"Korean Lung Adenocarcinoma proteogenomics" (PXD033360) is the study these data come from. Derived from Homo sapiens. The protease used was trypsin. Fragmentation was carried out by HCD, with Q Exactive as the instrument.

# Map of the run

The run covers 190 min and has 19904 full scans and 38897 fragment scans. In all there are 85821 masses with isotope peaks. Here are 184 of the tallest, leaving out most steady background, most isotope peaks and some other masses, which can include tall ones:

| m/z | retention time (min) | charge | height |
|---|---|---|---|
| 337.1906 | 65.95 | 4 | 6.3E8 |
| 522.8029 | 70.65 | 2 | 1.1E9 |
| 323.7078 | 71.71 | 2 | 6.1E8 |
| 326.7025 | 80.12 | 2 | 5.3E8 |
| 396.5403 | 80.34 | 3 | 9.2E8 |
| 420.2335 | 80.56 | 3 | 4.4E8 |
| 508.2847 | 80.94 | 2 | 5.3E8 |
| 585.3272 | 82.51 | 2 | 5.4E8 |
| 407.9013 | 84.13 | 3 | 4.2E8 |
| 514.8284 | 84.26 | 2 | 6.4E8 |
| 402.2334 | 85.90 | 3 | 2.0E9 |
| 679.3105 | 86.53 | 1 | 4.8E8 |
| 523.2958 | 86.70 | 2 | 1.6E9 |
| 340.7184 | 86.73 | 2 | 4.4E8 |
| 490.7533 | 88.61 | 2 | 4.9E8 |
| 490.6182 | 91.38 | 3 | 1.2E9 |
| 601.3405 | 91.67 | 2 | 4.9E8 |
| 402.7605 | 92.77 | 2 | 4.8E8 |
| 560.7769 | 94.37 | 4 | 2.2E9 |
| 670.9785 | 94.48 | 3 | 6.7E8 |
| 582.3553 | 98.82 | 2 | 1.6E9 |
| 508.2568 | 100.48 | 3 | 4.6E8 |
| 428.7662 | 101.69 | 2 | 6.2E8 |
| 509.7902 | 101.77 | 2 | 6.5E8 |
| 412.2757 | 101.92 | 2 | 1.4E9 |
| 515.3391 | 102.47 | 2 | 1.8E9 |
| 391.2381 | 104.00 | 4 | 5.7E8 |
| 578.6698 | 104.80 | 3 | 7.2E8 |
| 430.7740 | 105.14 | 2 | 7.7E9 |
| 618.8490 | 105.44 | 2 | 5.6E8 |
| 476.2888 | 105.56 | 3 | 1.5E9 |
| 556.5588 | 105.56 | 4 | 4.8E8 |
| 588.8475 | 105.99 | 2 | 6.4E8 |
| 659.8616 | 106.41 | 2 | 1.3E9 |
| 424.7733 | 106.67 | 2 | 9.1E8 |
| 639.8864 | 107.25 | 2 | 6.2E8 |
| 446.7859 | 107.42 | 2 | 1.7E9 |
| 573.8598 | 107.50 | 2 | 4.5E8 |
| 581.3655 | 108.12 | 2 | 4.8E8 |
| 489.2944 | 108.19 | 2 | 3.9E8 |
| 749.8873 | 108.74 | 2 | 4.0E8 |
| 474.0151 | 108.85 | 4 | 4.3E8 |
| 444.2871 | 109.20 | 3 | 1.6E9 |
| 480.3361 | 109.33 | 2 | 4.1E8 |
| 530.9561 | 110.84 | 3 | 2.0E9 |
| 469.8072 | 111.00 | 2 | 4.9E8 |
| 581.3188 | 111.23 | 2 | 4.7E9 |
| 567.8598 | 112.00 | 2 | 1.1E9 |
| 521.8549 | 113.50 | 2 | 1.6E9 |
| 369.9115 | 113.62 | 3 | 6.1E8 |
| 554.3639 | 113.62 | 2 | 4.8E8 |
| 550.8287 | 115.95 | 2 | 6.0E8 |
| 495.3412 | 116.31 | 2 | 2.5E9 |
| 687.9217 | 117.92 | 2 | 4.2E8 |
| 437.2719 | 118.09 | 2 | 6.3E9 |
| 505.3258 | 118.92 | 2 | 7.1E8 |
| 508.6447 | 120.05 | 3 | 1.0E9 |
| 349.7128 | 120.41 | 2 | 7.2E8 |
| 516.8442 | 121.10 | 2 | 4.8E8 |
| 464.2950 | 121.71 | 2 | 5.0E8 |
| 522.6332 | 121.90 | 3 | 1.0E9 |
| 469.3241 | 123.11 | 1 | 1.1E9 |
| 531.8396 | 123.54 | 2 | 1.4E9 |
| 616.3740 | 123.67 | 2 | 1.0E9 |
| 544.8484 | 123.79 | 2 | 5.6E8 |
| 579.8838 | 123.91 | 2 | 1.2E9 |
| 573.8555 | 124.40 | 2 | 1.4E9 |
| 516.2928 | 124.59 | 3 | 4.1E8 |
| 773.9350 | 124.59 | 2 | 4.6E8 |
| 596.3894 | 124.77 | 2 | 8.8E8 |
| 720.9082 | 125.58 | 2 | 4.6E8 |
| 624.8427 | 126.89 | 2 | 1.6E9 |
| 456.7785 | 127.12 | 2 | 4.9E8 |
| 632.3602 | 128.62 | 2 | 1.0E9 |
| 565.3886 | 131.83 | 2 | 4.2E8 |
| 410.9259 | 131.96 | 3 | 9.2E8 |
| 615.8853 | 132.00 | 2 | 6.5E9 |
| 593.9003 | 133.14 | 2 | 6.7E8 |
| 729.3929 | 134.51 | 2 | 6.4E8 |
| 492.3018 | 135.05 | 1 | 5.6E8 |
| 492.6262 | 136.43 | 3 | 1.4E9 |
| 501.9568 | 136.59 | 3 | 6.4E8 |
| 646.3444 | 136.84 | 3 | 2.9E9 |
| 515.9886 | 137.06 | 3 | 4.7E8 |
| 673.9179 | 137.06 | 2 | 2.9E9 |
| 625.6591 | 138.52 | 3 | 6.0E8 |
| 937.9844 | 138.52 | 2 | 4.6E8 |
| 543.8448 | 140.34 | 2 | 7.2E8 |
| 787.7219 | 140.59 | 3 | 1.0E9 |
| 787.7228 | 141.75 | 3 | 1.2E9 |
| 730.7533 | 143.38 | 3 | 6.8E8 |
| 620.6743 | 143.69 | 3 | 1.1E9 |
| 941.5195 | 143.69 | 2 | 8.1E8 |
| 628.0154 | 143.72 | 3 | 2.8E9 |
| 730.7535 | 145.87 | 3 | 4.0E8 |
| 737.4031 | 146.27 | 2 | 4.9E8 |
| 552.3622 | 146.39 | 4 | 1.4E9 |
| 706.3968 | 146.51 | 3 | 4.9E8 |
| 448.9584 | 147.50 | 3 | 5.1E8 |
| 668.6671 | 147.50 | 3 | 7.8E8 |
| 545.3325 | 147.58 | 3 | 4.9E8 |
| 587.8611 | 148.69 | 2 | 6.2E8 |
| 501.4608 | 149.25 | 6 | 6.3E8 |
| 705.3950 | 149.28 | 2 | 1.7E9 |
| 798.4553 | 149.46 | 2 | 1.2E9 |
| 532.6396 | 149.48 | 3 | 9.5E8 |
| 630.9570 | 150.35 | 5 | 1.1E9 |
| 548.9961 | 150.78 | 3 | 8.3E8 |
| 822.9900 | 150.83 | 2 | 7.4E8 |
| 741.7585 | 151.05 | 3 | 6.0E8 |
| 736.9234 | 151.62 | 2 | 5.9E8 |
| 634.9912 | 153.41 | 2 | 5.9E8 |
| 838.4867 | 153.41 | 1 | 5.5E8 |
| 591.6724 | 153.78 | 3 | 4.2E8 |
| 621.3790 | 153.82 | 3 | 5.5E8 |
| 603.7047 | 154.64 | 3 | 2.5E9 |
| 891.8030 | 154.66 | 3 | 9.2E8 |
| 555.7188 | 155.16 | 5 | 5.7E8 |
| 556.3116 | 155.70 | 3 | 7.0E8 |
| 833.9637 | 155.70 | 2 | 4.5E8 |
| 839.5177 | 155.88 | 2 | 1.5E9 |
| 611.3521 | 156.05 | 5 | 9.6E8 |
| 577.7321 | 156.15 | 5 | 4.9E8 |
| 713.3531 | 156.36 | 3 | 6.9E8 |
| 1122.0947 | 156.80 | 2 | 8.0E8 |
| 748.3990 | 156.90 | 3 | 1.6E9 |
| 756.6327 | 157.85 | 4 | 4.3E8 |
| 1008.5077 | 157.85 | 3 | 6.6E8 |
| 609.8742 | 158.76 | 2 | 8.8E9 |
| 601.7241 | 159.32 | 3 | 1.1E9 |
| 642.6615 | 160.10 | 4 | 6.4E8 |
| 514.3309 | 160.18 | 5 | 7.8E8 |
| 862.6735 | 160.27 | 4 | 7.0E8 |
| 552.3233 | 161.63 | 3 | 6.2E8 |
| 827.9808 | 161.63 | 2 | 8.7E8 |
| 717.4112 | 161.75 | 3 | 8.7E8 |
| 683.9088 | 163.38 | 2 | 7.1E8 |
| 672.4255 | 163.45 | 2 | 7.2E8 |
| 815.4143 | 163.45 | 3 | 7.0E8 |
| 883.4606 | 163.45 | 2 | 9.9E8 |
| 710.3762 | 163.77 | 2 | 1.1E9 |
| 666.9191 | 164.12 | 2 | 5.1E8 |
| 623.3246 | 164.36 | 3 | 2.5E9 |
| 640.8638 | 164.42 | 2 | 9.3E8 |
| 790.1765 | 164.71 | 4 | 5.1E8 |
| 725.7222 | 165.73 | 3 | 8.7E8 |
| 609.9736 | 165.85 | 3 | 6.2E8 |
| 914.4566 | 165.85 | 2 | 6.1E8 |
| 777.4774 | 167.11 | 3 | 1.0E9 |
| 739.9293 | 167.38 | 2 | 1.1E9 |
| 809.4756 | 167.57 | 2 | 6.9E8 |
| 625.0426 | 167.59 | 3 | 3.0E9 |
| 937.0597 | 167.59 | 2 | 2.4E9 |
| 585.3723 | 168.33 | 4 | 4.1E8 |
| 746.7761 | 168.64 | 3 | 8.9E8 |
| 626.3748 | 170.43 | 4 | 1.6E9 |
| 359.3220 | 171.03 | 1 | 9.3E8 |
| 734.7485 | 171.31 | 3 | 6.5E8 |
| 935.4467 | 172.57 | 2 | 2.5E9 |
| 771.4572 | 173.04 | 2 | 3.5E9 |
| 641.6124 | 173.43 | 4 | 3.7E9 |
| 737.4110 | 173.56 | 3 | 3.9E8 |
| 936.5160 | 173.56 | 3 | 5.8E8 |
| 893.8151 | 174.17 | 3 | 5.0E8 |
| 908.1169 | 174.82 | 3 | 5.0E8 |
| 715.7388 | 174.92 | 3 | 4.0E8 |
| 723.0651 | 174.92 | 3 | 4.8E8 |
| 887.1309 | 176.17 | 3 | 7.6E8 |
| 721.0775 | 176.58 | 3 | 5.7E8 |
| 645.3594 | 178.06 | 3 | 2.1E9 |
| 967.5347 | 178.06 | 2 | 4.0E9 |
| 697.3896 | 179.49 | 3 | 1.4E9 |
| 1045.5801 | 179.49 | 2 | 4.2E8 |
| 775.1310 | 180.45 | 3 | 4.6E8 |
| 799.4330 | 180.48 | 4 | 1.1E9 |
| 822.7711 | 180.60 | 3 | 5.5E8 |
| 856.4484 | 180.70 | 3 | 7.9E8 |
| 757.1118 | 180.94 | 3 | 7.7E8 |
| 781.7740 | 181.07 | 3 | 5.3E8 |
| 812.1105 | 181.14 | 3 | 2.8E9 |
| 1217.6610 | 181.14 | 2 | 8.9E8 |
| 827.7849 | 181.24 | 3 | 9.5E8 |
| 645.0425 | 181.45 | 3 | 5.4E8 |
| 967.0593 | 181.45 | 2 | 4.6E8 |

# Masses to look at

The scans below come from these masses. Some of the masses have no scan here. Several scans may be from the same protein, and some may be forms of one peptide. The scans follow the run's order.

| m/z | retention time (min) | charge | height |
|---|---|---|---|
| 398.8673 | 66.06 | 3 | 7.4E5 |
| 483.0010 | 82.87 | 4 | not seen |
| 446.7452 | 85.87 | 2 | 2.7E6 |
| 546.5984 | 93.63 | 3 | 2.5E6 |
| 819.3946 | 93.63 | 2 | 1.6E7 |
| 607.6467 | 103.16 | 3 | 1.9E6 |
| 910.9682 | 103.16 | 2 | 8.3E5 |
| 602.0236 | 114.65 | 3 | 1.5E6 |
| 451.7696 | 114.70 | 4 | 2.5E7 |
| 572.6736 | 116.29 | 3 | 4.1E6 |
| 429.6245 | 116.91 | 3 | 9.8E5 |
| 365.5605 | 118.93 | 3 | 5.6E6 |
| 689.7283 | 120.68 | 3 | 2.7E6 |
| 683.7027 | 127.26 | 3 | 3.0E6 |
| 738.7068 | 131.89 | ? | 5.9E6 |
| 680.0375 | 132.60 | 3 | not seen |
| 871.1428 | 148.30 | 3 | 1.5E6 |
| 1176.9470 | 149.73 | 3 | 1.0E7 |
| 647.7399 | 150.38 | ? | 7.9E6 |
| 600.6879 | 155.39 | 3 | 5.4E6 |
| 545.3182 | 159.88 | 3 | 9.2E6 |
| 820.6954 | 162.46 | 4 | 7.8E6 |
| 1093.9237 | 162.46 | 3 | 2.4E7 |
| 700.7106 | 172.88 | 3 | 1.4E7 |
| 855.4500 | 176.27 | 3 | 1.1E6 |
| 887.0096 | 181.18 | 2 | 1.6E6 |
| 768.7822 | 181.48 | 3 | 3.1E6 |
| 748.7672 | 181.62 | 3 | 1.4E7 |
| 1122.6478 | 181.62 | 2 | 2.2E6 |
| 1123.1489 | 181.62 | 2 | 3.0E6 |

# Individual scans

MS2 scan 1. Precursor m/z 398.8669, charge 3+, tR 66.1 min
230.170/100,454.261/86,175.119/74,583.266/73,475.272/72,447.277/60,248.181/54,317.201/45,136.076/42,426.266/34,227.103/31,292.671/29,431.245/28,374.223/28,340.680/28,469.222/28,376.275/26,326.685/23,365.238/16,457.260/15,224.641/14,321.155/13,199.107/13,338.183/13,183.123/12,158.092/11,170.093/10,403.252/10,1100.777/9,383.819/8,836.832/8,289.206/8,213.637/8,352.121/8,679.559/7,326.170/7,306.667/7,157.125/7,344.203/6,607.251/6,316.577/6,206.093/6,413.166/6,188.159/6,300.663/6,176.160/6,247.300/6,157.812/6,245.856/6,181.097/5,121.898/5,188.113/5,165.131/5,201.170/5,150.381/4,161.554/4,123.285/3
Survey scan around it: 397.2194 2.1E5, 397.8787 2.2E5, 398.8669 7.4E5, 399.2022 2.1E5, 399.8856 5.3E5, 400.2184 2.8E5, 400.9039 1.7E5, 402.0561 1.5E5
Assignment: [TMT6plex]-SGTHNMYR
Posterior probability: 99%
Competing matches: none
Source protein: Large ribosomal subunit protein eL20 (RPL18A, Q02543)
Fragment annotation:
230.17	tag ion
175.12	y1
583.27	y4
475.27	b3
447.28	a3
317.20	b1
136.08	imm. Y
374.22	b2
469.22	y3
457.26	b3-18
321.16	y2-17
338.18	y2
158.09	y1-17
289.21	a1
306.67	b4^2

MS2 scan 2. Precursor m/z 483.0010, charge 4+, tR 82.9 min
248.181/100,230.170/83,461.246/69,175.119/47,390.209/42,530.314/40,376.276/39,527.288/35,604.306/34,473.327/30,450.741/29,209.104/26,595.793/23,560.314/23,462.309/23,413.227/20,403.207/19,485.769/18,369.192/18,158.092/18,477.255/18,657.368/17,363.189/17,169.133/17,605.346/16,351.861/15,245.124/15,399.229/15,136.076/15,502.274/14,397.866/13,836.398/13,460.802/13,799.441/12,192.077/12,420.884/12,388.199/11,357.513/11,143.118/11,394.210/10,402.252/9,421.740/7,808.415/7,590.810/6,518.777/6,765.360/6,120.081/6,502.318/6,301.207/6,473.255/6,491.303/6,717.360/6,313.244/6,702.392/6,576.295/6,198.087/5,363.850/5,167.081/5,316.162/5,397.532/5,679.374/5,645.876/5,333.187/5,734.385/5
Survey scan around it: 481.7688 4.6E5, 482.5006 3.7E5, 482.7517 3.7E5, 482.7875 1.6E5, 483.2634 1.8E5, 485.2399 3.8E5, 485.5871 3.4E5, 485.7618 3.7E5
Assignment: [TMT6plex]-RFYEQM[Oxidation]NGPVAGASR isolated at M+1
Posterior probability: 80%
Competing matches: [TMT6plex]-RFYEQM[Oxidation]N[Deamidated]GPVAGASR - 10%
Source protein: Elongation factor 1-delta (EEF1D, P29692)
Fragment annotation (first sequence):
230.17	tag ion
461.25	y5
175.12	y1
390.21	y4
560.31	y6
413.23	b4^2
158.09	y1-17
477.26	b5^2
657.37	y7
245.12	y2-17
136.08	imm. Y
808.42	b4-17
120.08	imm. F
316.16	y3-17
679.37	b3-17
333.19	y3

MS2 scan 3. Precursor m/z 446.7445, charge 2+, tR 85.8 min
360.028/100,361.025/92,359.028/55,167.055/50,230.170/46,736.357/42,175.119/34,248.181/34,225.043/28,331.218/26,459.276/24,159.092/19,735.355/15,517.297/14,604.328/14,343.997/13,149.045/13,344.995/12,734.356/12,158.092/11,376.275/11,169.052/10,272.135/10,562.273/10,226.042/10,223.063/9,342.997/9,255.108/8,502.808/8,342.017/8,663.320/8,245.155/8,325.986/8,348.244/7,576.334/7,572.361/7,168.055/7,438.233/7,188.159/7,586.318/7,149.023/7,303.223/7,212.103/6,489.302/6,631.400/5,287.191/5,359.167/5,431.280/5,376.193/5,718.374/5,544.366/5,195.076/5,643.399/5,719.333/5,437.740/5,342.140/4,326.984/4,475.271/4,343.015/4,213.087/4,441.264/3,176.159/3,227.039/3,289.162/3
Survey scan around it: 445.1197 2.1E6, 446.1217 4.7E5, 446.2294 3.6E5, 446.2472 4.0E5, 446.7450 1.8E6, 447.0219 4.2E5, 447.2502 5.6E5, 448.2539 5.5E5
Assignment: unknown

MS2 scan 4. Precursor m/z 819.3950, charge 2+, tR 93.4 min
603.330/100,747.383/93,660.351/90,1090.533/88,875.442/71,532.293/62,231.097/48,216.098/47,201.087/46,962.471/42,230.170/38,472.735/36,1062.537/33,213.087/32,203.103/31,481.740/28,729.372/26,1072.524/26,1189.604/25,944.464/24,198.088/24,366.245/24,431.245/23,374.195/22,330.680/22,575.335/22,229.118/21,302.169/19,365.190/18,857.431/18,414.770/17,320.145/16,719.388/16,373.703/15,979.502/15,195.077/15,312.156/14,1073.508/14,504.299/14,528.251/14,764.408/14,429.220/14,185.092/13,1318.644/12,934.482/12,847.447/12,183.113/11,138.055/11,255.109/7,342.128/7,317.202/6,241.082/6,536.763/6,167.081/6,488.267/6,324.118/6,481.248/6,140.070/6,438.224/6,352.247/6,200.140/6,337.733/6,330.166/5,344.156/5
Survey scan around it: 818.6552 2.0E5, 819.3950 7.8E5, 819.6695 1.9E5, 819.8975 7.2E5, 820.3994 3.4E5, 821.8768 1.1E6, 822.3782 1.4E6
Assignment: [TMT6plex]-SNTAGSQSQVETEA
Posterior probability: 99%
Competing matches: none
Source protein: Peptidyl-prolyl cis-trans isomerase FKBP4 (FKBP4, Q02790)
Fragment annotation:
603.33	b4
747.38	b6
660.35	b5
1090.53	b9
875.44	b7
532.29	b3
231.10	ET internal
216.10	NT internal
201.09	y2-18
962.47	b8
230.17	tag ion
1062.54	a9
213.09	ET-18 internal
203.10	ET-28 internal
729.37	b6-18
1072.52	b9-18
1189.60	b10
944.46	b8-18
198.09	NT-18 internal
431.25	b2
575.34	a4
229.12	VE internal
857.43	b7-18
320.15	y3
719.39	a6
312.16	VET-18 internal
1073.51	b9-17
504.30	a3
1318.64	b11
934.48	a8
847.45	a7
317.20	b1
330.17	VET internal
344.16	QSQ internal

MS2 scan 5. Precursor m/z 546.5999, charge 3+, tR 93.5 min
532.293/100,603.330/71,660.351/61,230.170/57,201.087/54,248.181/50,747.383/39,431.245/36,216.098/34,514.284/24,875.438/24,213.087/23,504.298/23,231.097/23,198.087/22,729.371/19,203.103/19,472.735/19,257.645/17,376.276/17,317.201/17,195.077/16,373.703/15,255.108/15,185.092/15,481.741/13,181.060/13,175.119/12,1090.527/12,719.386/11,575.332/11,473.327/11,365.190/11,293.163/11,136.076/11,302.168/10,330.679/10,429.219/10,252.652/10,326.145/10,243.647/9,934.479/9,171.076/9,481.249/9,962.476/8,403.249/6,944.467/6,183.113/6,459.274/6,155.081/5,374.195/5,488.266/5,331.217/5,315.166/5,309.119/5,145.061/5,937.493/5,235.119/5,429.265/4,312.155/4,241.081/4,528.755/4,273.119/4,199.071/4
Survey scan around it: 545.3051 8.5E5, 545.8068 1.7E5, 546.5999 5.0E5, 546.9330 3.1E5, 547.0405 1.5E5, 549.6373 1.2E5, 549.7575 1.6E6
Same neutral mass as scan 4, at another charge and at about the same time. Recurring here: scan 4's b2, b3, b4, b5, b6, b7, b8 and b9.
Assignment: [TMT6plex]-SNTAGSQSQVETEA
Posterior probability: 99%
Competing matches: none
Source protein: Peptidyl-prolyl cis-trans isomerase FKBP4 (FKBP4, Q02790)
Fragment annotation:
532.29	b3
603.33	b4
660.35	b5
230.17	tag ion
201.09	y2-18
747.38	b6
431.25	b2
216.10	NT internal
514.28	b3-18
875.44	b7
213.09	ET-18 internal
504.30	a3
231.10	ET internal
198.09	NT-18 internal
729.37	b6-18
203.10	ET-28 internal
317.20	b1
255.11	GSQ-18 internal
1090.53	b9
719.39	a6
575.33	a4
934.48	a8
962.48	b8
403.25	a2
944.47	b8-18
315.17	SQV internal
145.06	GS internal
273.12	GSQ internal

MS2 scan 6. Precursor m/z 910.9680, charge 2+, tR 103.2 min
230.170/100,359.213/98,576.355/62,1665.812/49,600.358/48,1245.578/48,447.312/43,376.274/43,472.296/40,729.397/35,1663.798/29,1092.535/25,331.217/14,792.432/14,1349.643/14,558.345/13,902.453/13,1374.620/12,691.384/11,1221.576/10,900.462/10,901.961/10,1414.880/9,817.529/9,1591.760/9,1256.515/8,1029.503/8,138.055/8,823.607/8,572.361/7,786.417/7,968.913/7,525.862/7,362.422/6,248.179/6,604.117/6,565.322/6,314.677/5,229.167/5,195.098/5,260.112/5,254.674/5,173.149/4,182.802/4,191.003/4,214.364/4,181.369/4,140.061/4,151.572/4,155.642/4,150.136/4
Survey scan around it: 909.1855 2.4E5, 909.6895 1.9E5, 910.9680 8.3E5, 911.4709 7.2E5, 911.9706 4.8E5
Assignment: [TMT6plex]-ELQEGNETDEAK[TMT6plex]
Posterior probability: 99%
Competing matches: none
Source protein: Sodium channel protein type 7 subunit alpha (SCN7A, Q01118)
Fragment annotation:
230.17	tag ion
359.21	b1
576.36	y3
600.36	b3
1245.58	b9
447.31	y2
376.27	y1
472.30	b2
729.40	b4
1092.54	y8
331.22	a1
792.43	y5
1349.64	y10
558.35	y3-18
902.45	precursor-17^2
1374.62	b10
691.38	y4
1221.58	y9
900.46	b6
901.96	precursor-18^2
1029.50	b7
572.36	a3
786.42	b5

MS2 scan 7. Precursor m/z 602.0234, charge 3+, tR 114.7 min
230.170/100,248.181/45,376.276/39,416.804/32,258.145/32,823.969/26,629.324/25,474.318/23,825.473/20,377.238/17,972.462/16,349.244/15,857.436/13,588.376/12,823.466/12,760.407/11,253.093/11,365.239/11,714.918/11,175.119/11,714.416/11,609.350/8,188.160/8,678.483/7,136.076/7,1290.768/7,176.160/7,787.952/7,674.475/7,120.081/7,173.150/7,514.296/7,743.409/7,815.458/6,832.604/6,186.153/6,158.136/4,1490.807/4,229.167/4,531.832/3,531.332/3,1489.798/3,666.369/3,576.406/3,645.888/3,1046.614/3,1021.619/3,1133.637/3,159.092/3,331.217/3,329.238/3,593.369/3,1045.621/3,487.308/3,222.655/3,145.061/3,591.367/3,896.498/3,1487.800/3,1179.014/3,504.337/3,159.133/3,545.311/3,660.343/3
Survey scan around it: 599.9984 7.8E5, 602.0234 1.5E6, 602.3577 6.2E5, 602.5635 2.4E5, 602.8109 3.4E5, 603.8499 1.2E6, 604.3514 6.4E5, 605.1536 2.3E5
Assignment: [TMT6plex]-FHDIDDVK[TMT6plex]K[TMT6plex]
Posterior probability: 99%
Competing matches: none
Source protein: Inorganic pyrophosphatase 2, mitochondrial (PPA2, Q9H2U2)
Fragment annotation:
230.17	tag ion
376.28	y1
416.80	y3^2
629.32	b3
474.32	y4^2
377.24	b1
972.46	b6
349.24	a1
857.44	b5
588.38	y6^2
714.92	y8^2 M+1
714.42	y8^2
1290.77	y7
120.08	imm. F
514.30	b2
832.60	y3
531.83	y5^2
645.89	y7^2
1045.62	y5-17

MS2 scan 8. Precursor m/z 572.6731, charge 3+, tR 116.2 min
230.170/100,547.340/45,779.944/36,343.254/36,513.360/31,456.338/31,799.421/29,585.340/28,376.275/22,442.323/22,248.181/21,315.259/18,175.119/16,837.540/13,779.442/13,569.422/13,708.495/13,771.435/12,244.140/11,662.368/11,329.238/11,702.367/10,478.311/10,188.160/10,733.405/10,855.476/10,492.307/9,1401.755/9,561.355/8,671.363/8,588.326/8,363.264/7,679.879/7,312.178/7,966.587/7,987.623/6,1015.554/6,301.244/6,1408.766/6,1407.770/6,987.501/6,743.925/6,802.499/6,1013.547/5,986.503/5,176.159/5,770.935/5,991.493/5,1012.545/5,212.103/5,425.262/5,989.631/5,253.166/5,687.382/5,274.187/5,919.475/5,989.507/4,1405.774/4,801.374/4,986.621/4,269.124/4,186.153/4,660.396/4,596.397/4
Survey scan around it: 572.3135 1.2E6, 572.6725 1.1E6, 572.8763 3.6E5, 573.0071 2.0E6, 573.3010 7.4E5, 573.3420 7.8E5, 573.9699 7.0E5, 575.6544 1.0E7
Assignment: [TMT6plex]-LIIREEADGNK[TMT6plex]
Posterior probability: 99%
Competing matches: none
Source protein: RRP12-like protein (RRP12, Q5JTH9)
Fragment annotation:
230.17	tag ion
547.34	y3
343.25	b1
456.34	b2
585.34	b8^2
376.28	y1
315.26	a1
837.54	b5-17
569.42	b3
708.50	b4-17
662.37	y4
733.41	y5
492.31	b6^2
363.26	b4^2
966.59	b6-17
991.49	y7
687.38	y10^2

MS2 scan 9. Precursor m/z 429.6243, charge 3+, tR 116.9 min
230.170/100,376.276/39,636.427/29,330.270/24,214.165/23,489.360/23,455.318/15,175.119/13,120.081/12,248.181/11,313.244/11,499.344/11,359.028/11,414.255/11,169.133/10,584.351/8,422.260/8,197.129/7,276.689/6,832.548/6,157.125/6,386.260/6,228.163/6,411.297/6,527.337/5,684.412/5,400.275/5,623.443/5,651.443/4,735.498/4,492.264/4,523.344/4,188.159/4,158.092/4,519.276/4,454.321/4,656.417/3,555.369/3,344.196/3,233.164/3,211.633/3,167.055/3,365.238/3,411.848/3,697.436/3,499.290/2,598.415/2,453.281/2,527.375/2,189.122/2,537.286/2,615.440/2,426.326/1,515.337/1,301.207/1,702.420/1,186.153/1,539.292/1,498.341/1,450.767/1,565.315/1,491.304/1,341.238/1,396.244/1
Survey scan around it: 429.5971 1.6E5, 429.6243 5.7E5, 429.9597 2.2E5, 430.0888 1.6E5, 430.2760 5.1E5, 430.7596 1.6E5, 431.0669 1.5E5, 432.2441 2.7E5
Assignment: K[TMT6plex]PPVFLK[TMT6plex]
Posterior probability: 65%
Competing matches: [TMT6plex]-KPPVFLK[TMT6plex] - 10%
Source protein: Oxaloacetate tautomerase FAHD2A, mitochondrial (FAHD2A, Q96GK7) (or a close relative), if the peptide is right
Fragment annotation (first sequence):
230.17	tag ion
376.28	y1
636.43	y3
330.27	a1
489.36	y2
455.32	b2
120.08	imm. F
276.69	b3^2
832.55	y5
228.16	b2^2
623.44	a4
651.44	b4
735.50	y4
344.20	PVF internal

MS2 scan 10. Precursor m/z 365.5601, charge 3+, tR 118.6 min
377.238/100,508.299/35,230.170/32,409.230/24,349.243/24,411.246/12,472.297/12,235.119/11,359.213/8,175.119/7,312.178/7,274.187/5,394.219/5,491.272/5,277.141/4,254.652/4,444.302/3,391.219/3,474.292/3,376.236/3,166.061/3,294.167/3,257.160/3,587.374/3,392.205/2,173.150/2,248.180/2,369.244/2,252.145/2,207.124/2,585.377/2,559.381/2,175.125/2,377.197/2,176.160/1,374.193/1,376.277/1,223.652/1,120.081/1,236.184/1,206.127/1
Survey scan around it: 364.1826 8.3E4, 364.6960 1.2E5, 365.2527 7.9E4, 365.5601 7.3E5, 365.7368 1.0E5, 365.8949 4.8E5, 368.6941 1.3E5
Assignment: [TMT6plex]-FPLPHRV
Posterior probability: 95%
Competing matches: none
Source protein: Large ribosomal subunit protein eL20 (RPL18A, Q02543)
Fragment annotation:
377.24	b1
508.30	y4
230.17	tag ion
349.24	a1
411.25	y3
235.12	PH internal
274.19	y2
394.22	y3-17
491.27	y4-17
254.65	y4^2
391.22	PHR internal
474.29	b2
294.17	HR internal
257.16	y2-17
587.37	b3
207.12	PH-28 internal
559.38	a3
120.08	imm. F
206.13	y3^2

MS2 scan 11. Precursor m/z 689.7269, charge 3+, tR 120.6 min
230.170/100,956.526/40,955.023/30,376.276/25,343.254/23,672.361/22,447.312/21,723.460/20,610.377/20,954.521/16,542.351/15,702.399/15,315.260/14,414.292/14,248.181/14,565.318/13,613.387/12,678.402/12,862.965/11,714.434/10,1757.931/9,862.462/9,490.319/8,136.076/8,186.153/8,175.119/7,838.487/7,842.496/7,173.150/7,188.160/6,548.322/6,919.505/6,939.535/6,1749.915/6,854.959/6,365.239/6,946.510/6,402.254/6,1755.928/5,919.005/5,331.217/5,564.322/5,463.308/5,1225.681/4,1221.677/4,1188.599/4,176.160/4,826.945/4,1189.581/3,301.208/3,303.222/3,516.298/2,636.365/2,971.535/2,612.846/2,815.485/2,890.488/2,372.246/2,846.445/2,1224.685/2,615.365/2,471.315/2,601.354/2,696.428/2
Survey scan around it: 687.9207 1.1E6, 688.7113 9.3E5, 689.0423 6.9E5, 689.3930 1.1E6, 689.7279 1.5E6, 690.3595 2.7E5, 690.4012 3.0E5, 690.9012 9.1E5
Assignment: [TMT6plex]-LAQATQERTDLYAK[TMT6plex] isolated at M+1
Posterior probability: 99%
Competing matches: none
Source protein: Structural maintenance of chromosomes protein 3 (SMC3, Q9UQE7)
Fragment annotation:
230.17	tag ion
376.28	y1
343.25	b1
672.36	b10^2
447.31	y2
723.46	y4
610.38	y3
542.35	b3
315.26	a1
414.29	b2
613.39	b4
862.97	y13^2 M+1
714.43	b5
862.46	y13^2
136.08	imm. Y
838.49	y5
842.50	b6
548.32	y7^2
939.54	y6
564.32	b8^2
1225.68	y8 M+1
826.95	y12^2
971.54	b7
612.85	y8^2
1224.69	y8
696.43	b5-18

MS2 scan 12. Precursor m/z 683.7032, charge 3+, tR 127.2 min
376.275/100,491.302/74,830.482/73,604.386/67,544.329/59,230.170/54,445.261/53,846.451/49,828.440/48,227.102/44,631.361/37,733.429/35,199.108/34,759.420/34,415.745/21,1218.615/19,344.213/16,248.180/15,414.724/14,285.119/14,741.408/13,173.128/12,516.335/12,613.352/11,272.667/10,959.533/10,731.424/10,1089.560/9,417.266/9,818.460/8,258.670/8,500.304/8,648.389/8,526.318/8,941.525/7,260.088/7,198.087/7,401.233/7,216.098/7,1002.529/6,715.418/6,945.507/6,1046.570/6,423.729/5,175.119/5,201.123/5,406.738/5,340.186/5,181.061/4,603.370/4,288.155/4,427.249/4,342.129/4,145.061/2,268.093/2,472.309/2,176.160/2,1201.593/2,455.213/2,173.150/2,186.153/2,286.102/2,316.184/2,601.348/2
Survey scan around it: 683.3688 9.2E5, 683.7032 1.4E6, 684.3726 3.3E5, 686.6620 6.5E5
Assignment: [TMT6plex]-NTVSQSISGDPEIDK[TMT6plex] isolated at M+1
Posterior probability: 99%
Competing matches: none
Source protein: Eukaryotic translation initiation factor 2A (EIF2A, Q9BY44)
Fragment annotation:
376.28	y1
491.30	y2
830.48	y5
604.39	y3
544.33	b3
230.17	tag ion
445.26	b2
846.45	b6
828.44	b6-18
227.10	PE internal
631.36	b4
733.43	y4
199.11	PE-28 internal
759.42	b5
415.75	y5^2
1218.62	b10
344.21	b1
741.41	b5-18
173.13	TV-28 internal
516.34	a3
613.35	b4-18
959.53	b7
731.42	a5
1089.56	y8
417.27	a2
818.46	a6
526.32	b3-18
941.53	b7-18
260.09	SGD internal
198.09	SQ-18 internal
216.10	SQ internal
1002.53	y7
715.42	y4-18
945.51	y6
1046.57	b8
201.12	TV internal
406.74	y5-18^2
340.19	PEI internal
603.37	a4
288.16	TVS internal
427.25	b2-18
342.13	DPE internal
145.06	SG internal
1201.59	b10-17
455.21	DPEI internal

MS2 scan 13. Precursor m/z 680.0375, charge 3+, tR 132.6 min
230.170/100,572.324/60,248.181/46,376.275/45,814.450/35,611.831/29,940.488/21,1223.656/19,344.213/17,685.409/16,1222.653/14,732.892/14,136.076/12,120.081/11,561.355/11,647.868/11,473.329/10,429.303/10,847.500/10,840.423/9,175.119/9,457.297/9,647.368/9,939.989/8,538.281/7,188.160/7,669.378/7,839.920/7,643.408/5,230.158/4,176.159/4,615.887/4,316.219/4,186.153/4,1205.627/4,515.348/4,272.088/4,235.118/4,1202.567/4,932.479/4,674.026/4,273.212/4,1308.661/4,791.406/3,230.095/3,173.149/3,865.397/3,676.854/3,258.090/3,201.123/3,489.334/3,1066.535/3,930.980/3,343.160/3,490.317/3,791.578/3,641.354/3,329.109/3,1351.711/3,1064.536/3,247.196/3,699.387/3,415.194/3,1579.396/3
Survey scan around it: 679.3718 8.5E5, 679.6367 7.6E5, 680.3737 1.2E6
Assignment: [TMT6plex]-NLDLEPC[Carbamidomethyl]TGFQRK[TMT6plex] isolated at M+2
Posterior probability: 99%
Competing matches: none
Source protein: Poly(A)-specific ribonuclease PARN (PARN, O95453)
Fragment annotation:
230.17	tag ion
572.32	b3
376.28	y1
814.45	b5
611.83	y8^2
1223.66	y8 M+1
344.21	b1
685.41	b4
1222.65	y8
732.89	y10^2
120.08	imm. F
429.30	a2
847.50	y5-17
457.30	b2
643.41	y3-17
316.22	a1
1205.63	y8-17
515.35	y2-17
230.10	PC[Carbamidomethyl]-28 internal
258.09	PC[Carbamidomethyl] internal

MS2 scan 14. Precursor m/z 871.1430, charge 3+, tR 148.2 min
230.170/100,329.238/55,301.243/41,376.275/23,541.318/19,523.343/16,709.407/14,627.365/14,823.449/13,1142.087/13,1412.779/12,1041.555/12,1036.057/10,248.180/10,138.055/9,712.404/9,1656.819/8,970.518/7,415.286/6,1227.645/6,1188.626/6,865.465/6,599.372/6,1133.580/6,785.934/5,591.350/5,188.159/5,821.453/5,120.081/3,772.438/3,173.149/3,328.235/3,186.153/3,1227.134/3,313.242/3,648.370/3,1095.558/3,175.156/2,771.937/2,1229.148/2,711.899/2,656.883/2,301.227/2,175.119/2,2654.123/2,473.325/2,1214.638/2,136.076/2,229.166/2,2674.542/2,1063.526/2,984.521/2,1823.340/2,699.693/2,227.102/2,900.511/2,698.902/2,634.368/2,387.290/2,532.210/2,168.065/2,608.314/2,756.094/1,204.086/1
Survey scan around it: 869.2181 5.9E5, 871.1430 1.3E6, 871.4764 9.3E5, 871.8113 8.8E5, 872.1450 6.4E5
Assignment: [TMT6plex]-VPDGK[TMT6plex]PENQFAFNGEFK[TMT6plex]
Posterior probability: 99%
Competing matches: none
Source protein: Inorganic pyrophosphatase 2, mitochondrial (PPA2, Q9H2U2)
Fragment annotation:
230.17	tag ion
329.24	b1
301.24	a1
376.28	y1
541.32	b3
523.34	y2
709.41	y4
627.37	PDGK[TMT6plex] internal
823.45	y5
1142.09	y16^2
1041.56	y7
1036.06	y14^2
712.40	b9^2
1656.82	y12
970.52	y6
415.29	GK[TMT6plex] internal
1188.63	y8
865.47	precursor-17^3
1133.58	y16-17^2
785.93	b10^2
591.35	b7^2
821.45	b11^2
120.08	imm. F
648.37	b8^2
227.10	PE internal
387.29	GK[TMT6plex]-28 internal

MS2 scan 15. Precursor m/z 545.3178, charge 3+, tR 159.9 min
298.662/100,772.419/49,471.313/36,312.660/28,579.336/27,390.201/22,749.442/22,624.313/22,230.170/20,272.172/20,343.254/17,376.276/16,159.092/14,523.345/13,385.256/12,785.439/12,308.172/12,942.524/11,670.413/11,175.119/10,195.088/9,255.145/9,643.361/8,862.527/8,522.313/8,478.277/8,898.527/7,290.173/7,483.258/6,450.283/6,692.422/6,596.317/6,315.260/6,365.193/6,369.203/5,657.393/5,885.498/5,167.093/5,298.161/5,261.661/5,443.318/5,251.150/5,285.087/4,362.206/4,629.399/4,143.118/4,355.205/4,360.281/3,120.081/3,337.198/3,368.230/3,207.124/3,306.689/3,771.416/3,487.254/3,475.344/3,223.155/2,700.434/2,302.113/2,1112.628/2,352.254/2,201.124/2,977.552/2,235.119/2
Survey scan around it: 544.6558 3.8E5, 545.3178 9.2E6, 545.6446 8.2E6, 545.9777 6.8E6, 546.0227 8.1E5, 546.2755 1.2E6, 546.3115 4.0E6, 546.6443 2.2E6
Assignment: [TMT6plex]-LQWDLGLGHLPR
Posterior probability: 99%
Competing matches: none
Source protein: RRP12-like protein (RRP12, Q5JTH9)
Fragment annotation:
772.42	b4
471.31	b2
579.34	y5
749.44	y7
230.17	tag ion
272.17	y2
343.25	b1
159.09	imm. W
385.26	y3
308.17	LGH internal
942.52	b6
175.12	y1
195.09	GH internal
255.15	y2-17
862.53	y8
522.31	y4
290.17	y5^2
692.42	y6
315.26	a1
365.19	GLGH internal
657.39	b3
885.50	b5
167.09	GH-28 internal
261.66	y4^2
443.32	a2
251.15	HL internal
629.40	a3
368.23	y3-17
223.16	HL-28 internal
302.11	WD internal
1112.63	b8
977.55	y9

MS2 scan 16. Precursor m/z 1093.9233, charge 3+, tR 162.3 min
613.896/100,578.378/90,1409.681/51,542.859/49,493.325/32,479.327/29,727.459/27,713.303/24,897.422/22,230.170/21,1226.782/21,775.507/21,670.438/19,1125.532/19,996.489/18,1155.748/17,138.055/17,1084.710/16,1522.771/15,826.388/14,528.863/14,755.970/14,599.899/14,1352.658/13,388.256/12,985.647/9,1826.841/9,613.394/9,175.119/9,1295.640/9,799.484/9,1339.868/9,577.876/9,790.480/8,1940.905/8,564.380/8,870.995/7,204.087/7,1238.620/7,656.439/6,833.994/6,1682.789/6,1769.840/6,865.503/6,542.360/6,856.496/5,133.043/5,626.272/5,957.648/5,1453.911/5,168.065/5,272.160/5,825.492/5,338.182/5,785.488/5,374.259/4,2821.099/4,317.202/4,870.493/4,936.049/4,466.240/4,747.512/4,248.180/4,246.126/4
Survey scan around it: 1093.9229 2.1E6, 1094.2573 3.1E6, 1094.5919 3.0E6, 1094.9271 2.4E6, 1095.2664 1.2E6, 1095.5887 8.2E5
Assignment: [TMT6plex]-STK[TMT6plex]PIVAAINGSC[Carbamidomethyl]LGGGLEVAISC[Carbamidomethyl]QYR
Posterior probability: 99%
Competing matches: none
Source protein: Trifunctional enzyme subunit alpha, mitochondrial (HADHA, P40939)
Fragment annotation:
613.90	b8^2
578.38	b7^2
1409.68	y13
542.86	b6^2
493.33	b5^2
727.46	b10^2
713.30	y5
897.42	y7
230.17	tag ion
1226.78	b8
775.51	b3
670.44	b9^2
1125.53	y9
996.49	y8
1155.75	b7
1084.71	b6
1522.77	y14
826.39	y6
755.97	b11^2
1352.66	y12
388.26	b3^2
985.65	b5
1826.84	y17
175.12	y1
1295.64	y11
799.48	b12^2
1339.87	b9
790.48	b12-18^2
1940.91	y18
871.00	b13-17^2
1238.62	y10
1682.79	y15
1769.84	y16
133.04	imm. C(cam)
626.27	y4
957.65	a5
1453.91	b10
272.16	AIS internal
338.18	y2
317.20	b1
870.49	b13-18^2
936.05	b14^2
466.24	y3
747.51	a3

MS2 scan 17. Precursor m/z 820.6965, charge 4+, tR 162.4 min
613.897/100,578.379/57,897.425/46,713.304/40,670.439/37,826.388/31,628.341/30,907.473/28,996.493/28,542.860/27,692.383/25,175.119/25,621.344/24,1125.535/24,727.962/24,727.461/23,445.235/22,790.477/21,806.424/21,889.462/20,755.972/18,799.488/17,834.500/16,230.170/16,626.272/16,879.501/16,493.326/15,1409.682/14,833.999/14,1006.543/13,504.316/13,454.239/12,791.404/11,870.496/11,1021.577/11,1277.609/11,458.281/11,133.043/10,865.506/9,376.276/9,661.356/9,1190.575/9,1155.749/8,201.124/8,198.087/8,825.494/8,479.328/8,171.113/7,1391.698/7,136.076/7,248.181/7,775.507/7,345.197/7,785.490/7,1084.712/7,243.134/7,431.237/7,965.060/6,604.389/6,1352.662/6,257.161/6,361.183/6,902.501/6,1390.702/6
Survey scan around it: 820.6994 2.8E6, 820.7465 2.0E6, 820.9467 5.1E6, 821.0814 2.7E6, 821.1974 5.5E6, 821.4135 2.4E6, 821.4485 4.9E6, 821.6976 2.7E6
Same neutral mass as scan 16, in a different charge state and at about the same time. The peaks in common include that scan's y4, y5, y6, y7, y8, y9, y12 and y13.
Assignment: [TMT6plex]-STK[TMT6plex]PIVAAINGSC[Carbamidomethyl]LGGGLEVAISC[Carbamidomethyl]QYR
Posterior probability: 99%
Competing matches: none
Source protein: Trifunctional enzyme subunit alpha, mitochondrial (HADHA, P40939)
Fragment annotation:
613.90	b8^2
578.38	b7^2
897.43	y7
713.30	y5
670.44	b9^2
826.39	y6
996.49	y8
542.86	b6^2
175.12	y1
1125.54	y9
727.96	b10^2 M+1
727.46	b10^2
790.48	b12-18^2
755.97	b11^2
799.49	b12^2
230.17	tag ion
626.27	y4
879.50	b13^2
493.33	b5^2
1409.68	y13
870.50	b13-18^2
1021.58	b17^2
133.04	imm. C(cam)
1155.75	b7
201.12	IS internal
171.11	VA internal
136.08	imm. Y
775.51	b3
1084.71	b6
243.13	LE internal
1352.66	y12
Probable second peptide in the scan: [TMT6plex]-DLYANTVLSGGTTM[Oxidation]YPGIADR [z=3] - y3 361.18, b2 458.28, b3 621.34, y6 628.34, b4 692.38, y7 791.40, b5 806.42, b6 907.47, b7 1006.54

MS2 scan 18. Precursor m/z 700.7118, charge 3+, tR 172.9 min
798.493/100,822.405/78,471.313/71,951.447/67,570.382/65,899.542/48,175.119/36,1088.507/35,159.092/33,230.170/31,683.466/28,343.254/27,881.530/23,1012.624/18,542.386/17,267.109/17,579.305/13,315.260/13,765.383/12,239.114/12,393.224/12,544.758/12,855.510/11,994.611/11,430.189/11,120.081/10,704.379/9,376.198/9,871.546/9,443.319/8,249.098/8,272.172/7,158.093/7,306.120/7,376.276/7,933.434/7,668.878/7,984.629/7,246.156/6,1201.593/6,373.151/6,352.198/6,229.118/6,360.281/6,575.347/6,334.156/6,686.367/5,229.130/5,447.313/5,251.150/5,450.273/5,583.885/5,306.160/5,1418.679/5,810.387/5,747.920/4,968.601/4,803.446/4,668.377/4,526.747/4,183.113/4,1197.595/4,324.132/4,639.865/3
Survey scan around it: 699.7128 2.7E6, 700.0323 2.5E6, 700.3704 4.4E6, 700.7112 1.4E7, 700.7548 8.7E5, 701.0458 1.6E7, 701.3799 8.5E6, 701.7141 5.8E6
Assignment: [TMT6plex]-LQVLDTLHEGWWFAR
Posterior probability: 99%
Competing matches: none
Source protein: Tyrosine-protein kinase FRK (FRK, P42685)
Fragment annotation:
798.49	b5
822.41	y6
471.31	b2
951.45	y7
570.38	b3
899.54	b6
175.12	y1
1088.51	y8
159.09	imm. W
230.17	tag ion
683.47	b4
343.25	b1
881.53	b6-18
1012.62	b7
542.39	a3
267.11	HE internal
579.31	y4
315.26	a1
765.38	y5
239.11	HE-28 internal
393.22	y3
544.76	y8^2
994.61	b7-18
430.19	GWW internal
120.08	imm. F
376.20	y3-17
871.55	a6
443.32	a2
249.10	HE-18 internal
158.09	y1-17
306.12	HEG-18 internal
933.43	y7-18
668.88	b10^2 M+1
984.63	a7
246.16	y2
1201.59	y9
373.15	EGW internal
352.20	TLH internal
229.12	LD internal
575.35	b8^2
334.16	WF internal
229.13	y2-17
251.15	LH internal
306.16	WF-28 internal
668.38	b10^2
324.13	HEG internal
639.87	b9^2

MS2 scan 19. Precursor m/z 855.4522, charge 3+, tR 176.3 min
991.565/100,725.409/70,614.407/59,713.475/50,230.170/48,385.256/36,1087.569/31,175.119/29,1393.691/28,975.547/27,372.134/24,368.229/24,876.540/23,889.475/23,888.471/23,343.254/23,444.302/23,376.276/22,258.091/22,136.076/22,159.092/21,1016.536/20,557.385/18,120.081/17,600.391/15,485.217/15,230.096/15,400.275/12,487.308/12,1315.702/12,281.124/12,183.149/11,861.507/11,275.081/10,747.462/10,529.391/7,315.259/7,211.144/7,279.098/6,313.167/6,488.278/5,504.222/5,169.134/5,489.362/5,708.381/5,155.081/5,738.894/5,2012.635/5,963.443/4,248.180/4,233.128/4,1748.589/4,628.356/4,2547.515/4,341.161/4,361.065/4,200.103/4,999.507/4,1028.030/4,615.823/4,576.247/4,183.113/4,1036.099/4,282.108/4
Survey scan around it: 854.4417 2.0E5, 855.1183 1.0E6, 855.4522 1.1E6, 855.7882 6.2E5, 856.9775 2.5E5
Assignment: [TMT6plex]-ITIGVYDPC[Carbamidomethyl]NLAQYPGWPLR isolated at M+2
Posterior probability: 98%
Competing matches: none
Source protein: Ubiquitin-like modifier-activating enzyme ATG7 (ATG7, O95352)
Fragment annotation:
991.57	b7
725.41	y6
614.41	b4
713.48	b5
230.17	tag ion
385.26	y3
1087.57	y9
175.12	y1
372.13	PC[Carbamidomethyl]N internal
368.23	y3-17
876.54	b6
889.48	y7 M+1
888.47	y7
343.25	b1
444.30	b2
258.09	PC[Carbamidomethyl] internal
136.08	imm. Y
159.09	imm. W
1016.54	y8
557.39	b3
485.22	PC[Carbamidomethyl]NL internal
230.10	PC[Carbamidomethyl]-28 internal
183.15	PL-28 internal
275.08	C[Carbamidomethyl]N internal
529.39	a3
315.26	a1
211.14	PL internal
279.10	YD internal
504.22	YPGW internal
708.38	y6-17
155.08	PG internal
628.36	y5
341.16	PGW internal
200.10	AQ internal
999.51	y8-17

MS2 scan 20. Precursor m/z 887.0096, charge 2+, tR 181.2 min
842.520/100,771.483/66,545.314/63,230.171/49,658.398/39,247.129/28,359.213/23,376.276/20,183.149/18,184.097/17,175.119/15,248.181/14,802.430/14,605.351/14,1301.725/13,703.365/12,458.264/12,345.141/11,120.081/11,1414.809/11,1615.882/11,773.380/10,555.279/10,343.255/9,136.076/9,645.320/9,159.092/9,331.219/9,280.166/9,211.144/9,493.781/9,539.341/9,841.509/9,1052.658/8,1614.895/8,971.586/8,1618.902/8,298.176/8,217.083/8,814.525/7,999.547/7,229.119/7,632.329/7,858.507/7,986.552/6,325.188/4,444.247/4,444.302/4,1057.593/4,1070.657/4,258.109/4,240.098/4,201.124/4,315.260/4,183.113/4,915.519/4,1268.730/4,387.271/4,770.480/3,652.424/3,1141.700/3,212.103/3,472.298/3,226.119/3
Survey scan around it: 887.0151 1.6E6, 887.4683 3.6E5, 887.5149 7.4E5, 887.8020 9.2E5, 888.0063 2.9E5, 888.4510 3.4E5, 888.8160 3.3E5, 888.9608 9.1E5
Assignment: [TMT6plex]-EIC[Carbamidomethyl]AVLAAVTEVIR
Posterior probability: 99%
Competing matches: none
Source protein: RRP12-like protein (RRP12, Q5JTH9)
Fragment annotation:
230.17	tag ion
359.21	b1
175.12	y1
802.43	b5
1301.73	y12
703.37	b4
1414.81	y13
331.22	a1
971.59	y9
632.33	b3
858.51	y8
986.55	b7
444.30	a2
1057.59	b8
1070.66	y10
915.52	b6
387.27	y3
1141.70	y11
472.30	b2

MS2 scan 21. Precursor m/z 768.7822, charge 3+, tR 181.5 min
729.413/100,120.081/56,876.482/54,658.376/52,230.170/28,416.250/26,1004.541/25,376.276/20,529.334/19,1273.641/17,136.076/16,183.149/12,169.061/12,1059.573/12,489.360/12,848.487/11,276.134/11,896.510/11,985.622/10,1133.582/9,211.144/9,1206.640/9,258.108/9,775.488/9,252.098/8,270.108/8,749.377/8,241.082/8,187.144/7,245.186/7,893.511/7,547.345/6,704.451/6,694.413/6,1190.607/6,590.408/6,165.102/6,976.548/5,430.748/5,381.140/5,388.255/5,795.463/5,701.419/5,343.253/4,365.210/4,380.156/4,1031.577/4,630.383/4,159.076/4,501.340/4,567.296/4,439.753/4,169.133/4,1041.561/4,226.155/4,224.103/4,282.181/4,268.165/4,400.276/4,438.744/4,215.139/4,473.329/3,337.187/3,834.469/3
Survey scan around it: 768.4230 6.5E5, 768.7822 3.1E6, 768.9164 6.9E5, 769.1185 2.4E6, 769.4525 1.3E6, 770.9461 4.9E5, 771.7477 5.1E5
Assignment: [TMT6plex]-LGFFTTYFLPLANTLK[TMT6plex]
Posterior probability: 99%
Competing matches: none
Source protein: RRP12-like protein (RRP12, Q5JTH9)
Fragment annotation:
120.08	imm. F
230.17	tag ion
376.28	y1
529.33	b3-18
136.08	imm. Y
1059.57	b7
489.36	y2
896.51	b6
985.62	y7
1206.64	b8
775.49	y5
245.19	y2^2
547.35	b3
704.45	y4
694.41	b4
590.41	y3
795.46	b5
343.25	b1
1031.58	a7
1041.56	b7-18
282.18	PLA internal
400.28	b2

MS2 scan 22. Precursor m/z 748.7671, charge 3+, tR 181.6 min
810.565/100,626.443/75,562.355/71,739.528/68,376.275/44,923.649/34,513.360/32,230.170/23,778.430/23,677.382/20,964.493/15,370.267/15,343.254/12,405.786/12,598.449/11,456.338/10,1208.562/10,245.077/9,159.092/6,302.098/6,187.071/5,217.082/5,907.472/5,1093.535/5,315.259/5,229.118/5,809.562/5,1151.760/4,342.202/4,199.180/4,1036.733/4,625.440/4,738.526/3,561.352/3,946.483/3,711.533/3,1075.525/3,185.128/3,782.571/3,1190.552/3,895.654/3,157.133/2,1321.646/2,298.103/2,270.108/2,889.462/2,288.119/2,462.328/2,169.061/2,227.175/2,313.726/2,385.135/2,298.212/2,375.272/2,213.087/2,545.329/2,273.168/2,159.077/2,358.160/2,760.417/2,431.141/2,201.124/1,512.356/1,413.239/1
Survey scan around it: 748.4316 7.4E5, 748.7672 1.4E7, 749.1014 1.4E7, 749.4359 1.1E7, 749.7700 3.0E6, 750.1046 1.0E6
Assignment: [TMT6plex]-ILGILALIDEGETDWK[TMT6plex]
Posterior probability: 99%
Competing matches: none
Source protein: Inorganic pyrophosphatase 2, mitochondrial (PPA2, Q9H2U2)
Fragment annotation:
810.57	b6
626.44	b4
562.36	y2
739.53	b5
376.28	y1
923.65	b7
513.36	b3
230.17	tag ion
778.43	y4
677.38	y3
964.49	y6
343.25	b1
598.45	a4
456.34	b2
1208.56	y8
245.08	DE internal
159.09	imm. W
302.10	DEG internal
187.07	EG internal
217.08	TD internal
907.47	y5
1093.54	y7
315.26	a1
229.12	ID internal
1151.76	b9
342.20	LID internal
199.18	IL-28 internal
1036.73	b8
946.48	y6-18
711.53	a5
1075.53	y7-18
185.13	LA internal
782.57	a6
1190.55	y8-18
895.65	a7
157.13	LA-28 internal
1321.65	y9
270.11	GET-18 internal
889.46	y5-18
288.12	GET internal
169.06	EG-18 internal
227.18	IL internal
298.21	ILA internal
545.33	y2-17
273.17	y2-17^2
159.08	EG-28 internal
358.16	IDE internal
760.42	y4-18
431.14	DEGE internal
201.12	ID-28 internal
413.24	ALID internal

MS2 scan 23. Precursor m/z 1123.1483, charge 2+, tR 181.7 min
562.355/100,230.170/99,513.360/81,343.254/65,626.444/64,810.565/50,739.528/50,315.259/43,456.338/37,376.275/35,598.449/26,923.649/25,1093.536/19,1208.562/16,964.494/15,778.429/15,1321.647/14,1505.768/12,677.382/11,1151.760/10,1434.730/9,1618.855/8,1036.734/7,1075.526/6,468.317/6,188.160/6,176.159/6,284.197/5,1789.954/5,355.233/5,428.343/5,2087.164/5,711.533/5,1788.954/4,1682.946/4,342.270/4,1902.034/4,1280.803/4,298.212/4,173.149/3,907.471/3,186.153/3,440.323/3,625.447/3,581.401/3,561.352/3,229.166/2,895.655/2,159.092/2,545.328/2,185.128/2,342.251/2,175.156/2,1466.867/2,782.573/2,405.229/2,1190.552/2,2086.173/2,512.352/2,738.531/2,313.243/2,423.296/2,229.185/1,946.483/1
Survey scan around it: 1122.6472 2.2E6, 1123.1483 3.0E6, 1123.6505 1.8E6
Assignment: [TMT6plex]-ILGILALIDEGETDWK[TMT6plex] isolated at M+1
Posterior probability: 99%
Competing matches: none
Source protein: Inorganic pyrophosphatase 2, mitochondrial (PPA2, Q9H2U2)
Fragment annotation:
562.36	y2
230.17	tag ion
513.36	b3
343.25	b1
626.44	b4
810.57	b6
739.53	b5
315.26	a1
456.34	b2
376.28	y1
598.45	a4
923.65	b7
1093.54	y7
1208.56	y8
964.49	y6
778.43	y4
1321.65	y9
1505.77	y11
677.38	y3
1151.76	b9
1434.73	y10
1618.86	y12
1036.73	b8
1075.53	y7-18
284.20	LGI internal
1789.95	y14 M+1
355.23	GILA internal
428.34	a2
711.53	a5
1788.95	y14
1682.95	b14
1902.03	y15
1280.80	b10
298.21	ILA internal
907.47	y5
895.66	a7
159.09	imm. W
545.33	y2-17
185.13	LA internal
1466.87	b12
782.57	a6
1190.55	y8-18
946.48	y6-18

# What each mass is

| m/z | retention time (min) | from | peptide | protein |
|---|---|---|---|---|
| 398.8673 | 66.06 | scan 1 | [TMT6plex]-SGTHNMYR | RPL18A |
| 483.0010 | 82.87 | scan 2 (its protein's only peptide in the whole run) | [TMT6plex]-RFYEQM[Oxidation]NGPVAGASR isolated at M+1 (uncertain) | EEF1D (rests on one peptide) |
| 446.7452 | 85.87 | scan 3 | no label | - |
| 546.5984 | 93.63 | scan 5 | [TMT6plex]-SNTAGSQSQVETEA | FKBP4 |
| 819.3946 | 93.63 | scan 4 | [TMT6plex]-SNTAGSQSQVETEA | FKBP4 |
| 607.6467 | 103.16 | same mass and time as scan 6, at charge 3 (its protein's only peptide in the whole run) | [TMT6plex]-ELQEGNETDEAK[TMT6plex] | SCN7A (rests on one peptide) |
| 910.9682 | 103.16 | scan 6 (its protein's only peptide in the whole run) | [TMT6plex]-ELQEGNETDEAK[TMT6plex] | SCN7A (rests on one peptide) |
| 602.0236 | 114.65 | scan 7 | [TMT6plex]-FHDIDDVK[TMT6plex]K[TMT6plex] | PPA2 |
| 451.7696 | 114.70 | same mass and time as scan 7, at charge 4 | [TMT6plex]-FHDIDDVK[TMT6plex]K[TMT6plex] | PPA2 |
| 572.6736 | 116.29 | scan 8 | [TMT6plex]-LIIREEADGNK[TMT6plex] | RRP12 |
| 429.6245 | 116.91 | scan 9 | K[TMT6plex]PPVFLK[TMT6plex] (uncertain) | FAHD2A (or a close relative), if the peptide is right |
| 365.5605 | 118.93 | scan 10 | [TMT6plex]-FPLPHRV | RPL18A |
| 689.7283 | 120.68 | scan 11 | [TMT6plex]-LAQATQERTDLYAK[TMT6plex] isolated at M+1 | SMC3 |
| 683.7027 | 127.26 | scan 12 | [TMT6plex]-NTVSQSISGDPEIDK[TMT6plex] isolated at M+1 | EIF2A |
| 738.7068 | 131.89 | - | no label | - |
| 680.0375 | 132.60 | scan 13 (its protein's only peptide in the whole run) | [TMT6plex]-NLDLEPC[Carbamidomethyl]TGFQRK[TMT6plex] isolated at M+2 | PARN (rests on one peptide) |
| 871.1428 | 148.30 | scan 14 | [TMT6plex]-VPDGK[TMT6plex]PENQFAFNGEFK[TMT6plex] | PPA2 |
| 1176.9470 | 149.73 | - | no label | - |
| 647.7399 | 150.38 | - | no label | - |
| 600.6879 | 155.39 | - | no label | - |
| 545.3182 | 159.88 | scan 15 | [TMT6plex]-LQWDLGLGHLPR | RRP12 |
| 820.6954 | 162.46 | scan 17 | [TMT6plex]-STK[TMT6plex]PIVAAINGSC[Carbamidomethyl]LGGGLEVAISC[Carbamidomethyl]QYR | HADHA |
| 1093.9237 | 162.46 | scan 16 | [TMT6plex]-STK[TMT6plex]PIVAAINGSC[Carbamidomethyl]LGGGLEVAISC[Carbamidomethyl]QYR | HADHA |
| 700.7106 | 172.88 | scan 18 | [TMT6plex]-LQVLDTLHEGWWFAR | FRK |
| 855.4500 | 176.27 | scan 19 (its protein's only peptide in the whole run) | [TMT6plex]-ITIGVYDPC[Carbamidomethyl]NLAQYPGWPLR isolated at M+2 | ATG7 (rests on one peptide) |
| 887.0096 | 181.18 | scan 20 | [TMT6plex]-EIC[Carbamidomethyl]AVLAAVTEVIR | RRP12 |
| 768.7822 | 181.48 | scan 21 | [TMT6plex]-LGFFTTYFLPLANTLK[TMT6plex] | RRP12 |
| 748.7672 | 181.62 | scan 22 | [TMT6plex]-ILGILALIDEGETDWK[TMT6plex] | PPA2 |
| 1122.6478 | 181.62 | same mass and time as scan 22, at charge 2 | [TMT6plex]-ILGILALIDEGETDWK[TMT6plex] | PPA2 |
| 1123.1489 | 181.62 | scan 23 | [TMT6plex]-ILGILALIDEGETDWK[TMT6plex] isolated at M+1 | PPA2 |

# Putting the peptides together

- Scans 1 and 10: 2 peptides of Large ribosomal subunit protein eL20 (RPL18A, Q02543). These scans cover residues 88-95 and 152-158 of its 176 residues.
- Scans 7, 14, 22 and 23: 3 peptides of Inorganic pyrophosphatase 2, mitochondrial (PPA2, Q9H2U2). These scans cover residues 188-203, 217-225 and 243-259 of its 334 residues.
- Scans 8, 15, 20 and 21: 4 peptides of RRP12-like protein (RRP12, Q5JTH9). These scans cover residues 123-136, 404-415, 582-597 and 1154-1164 of its 1297 residues.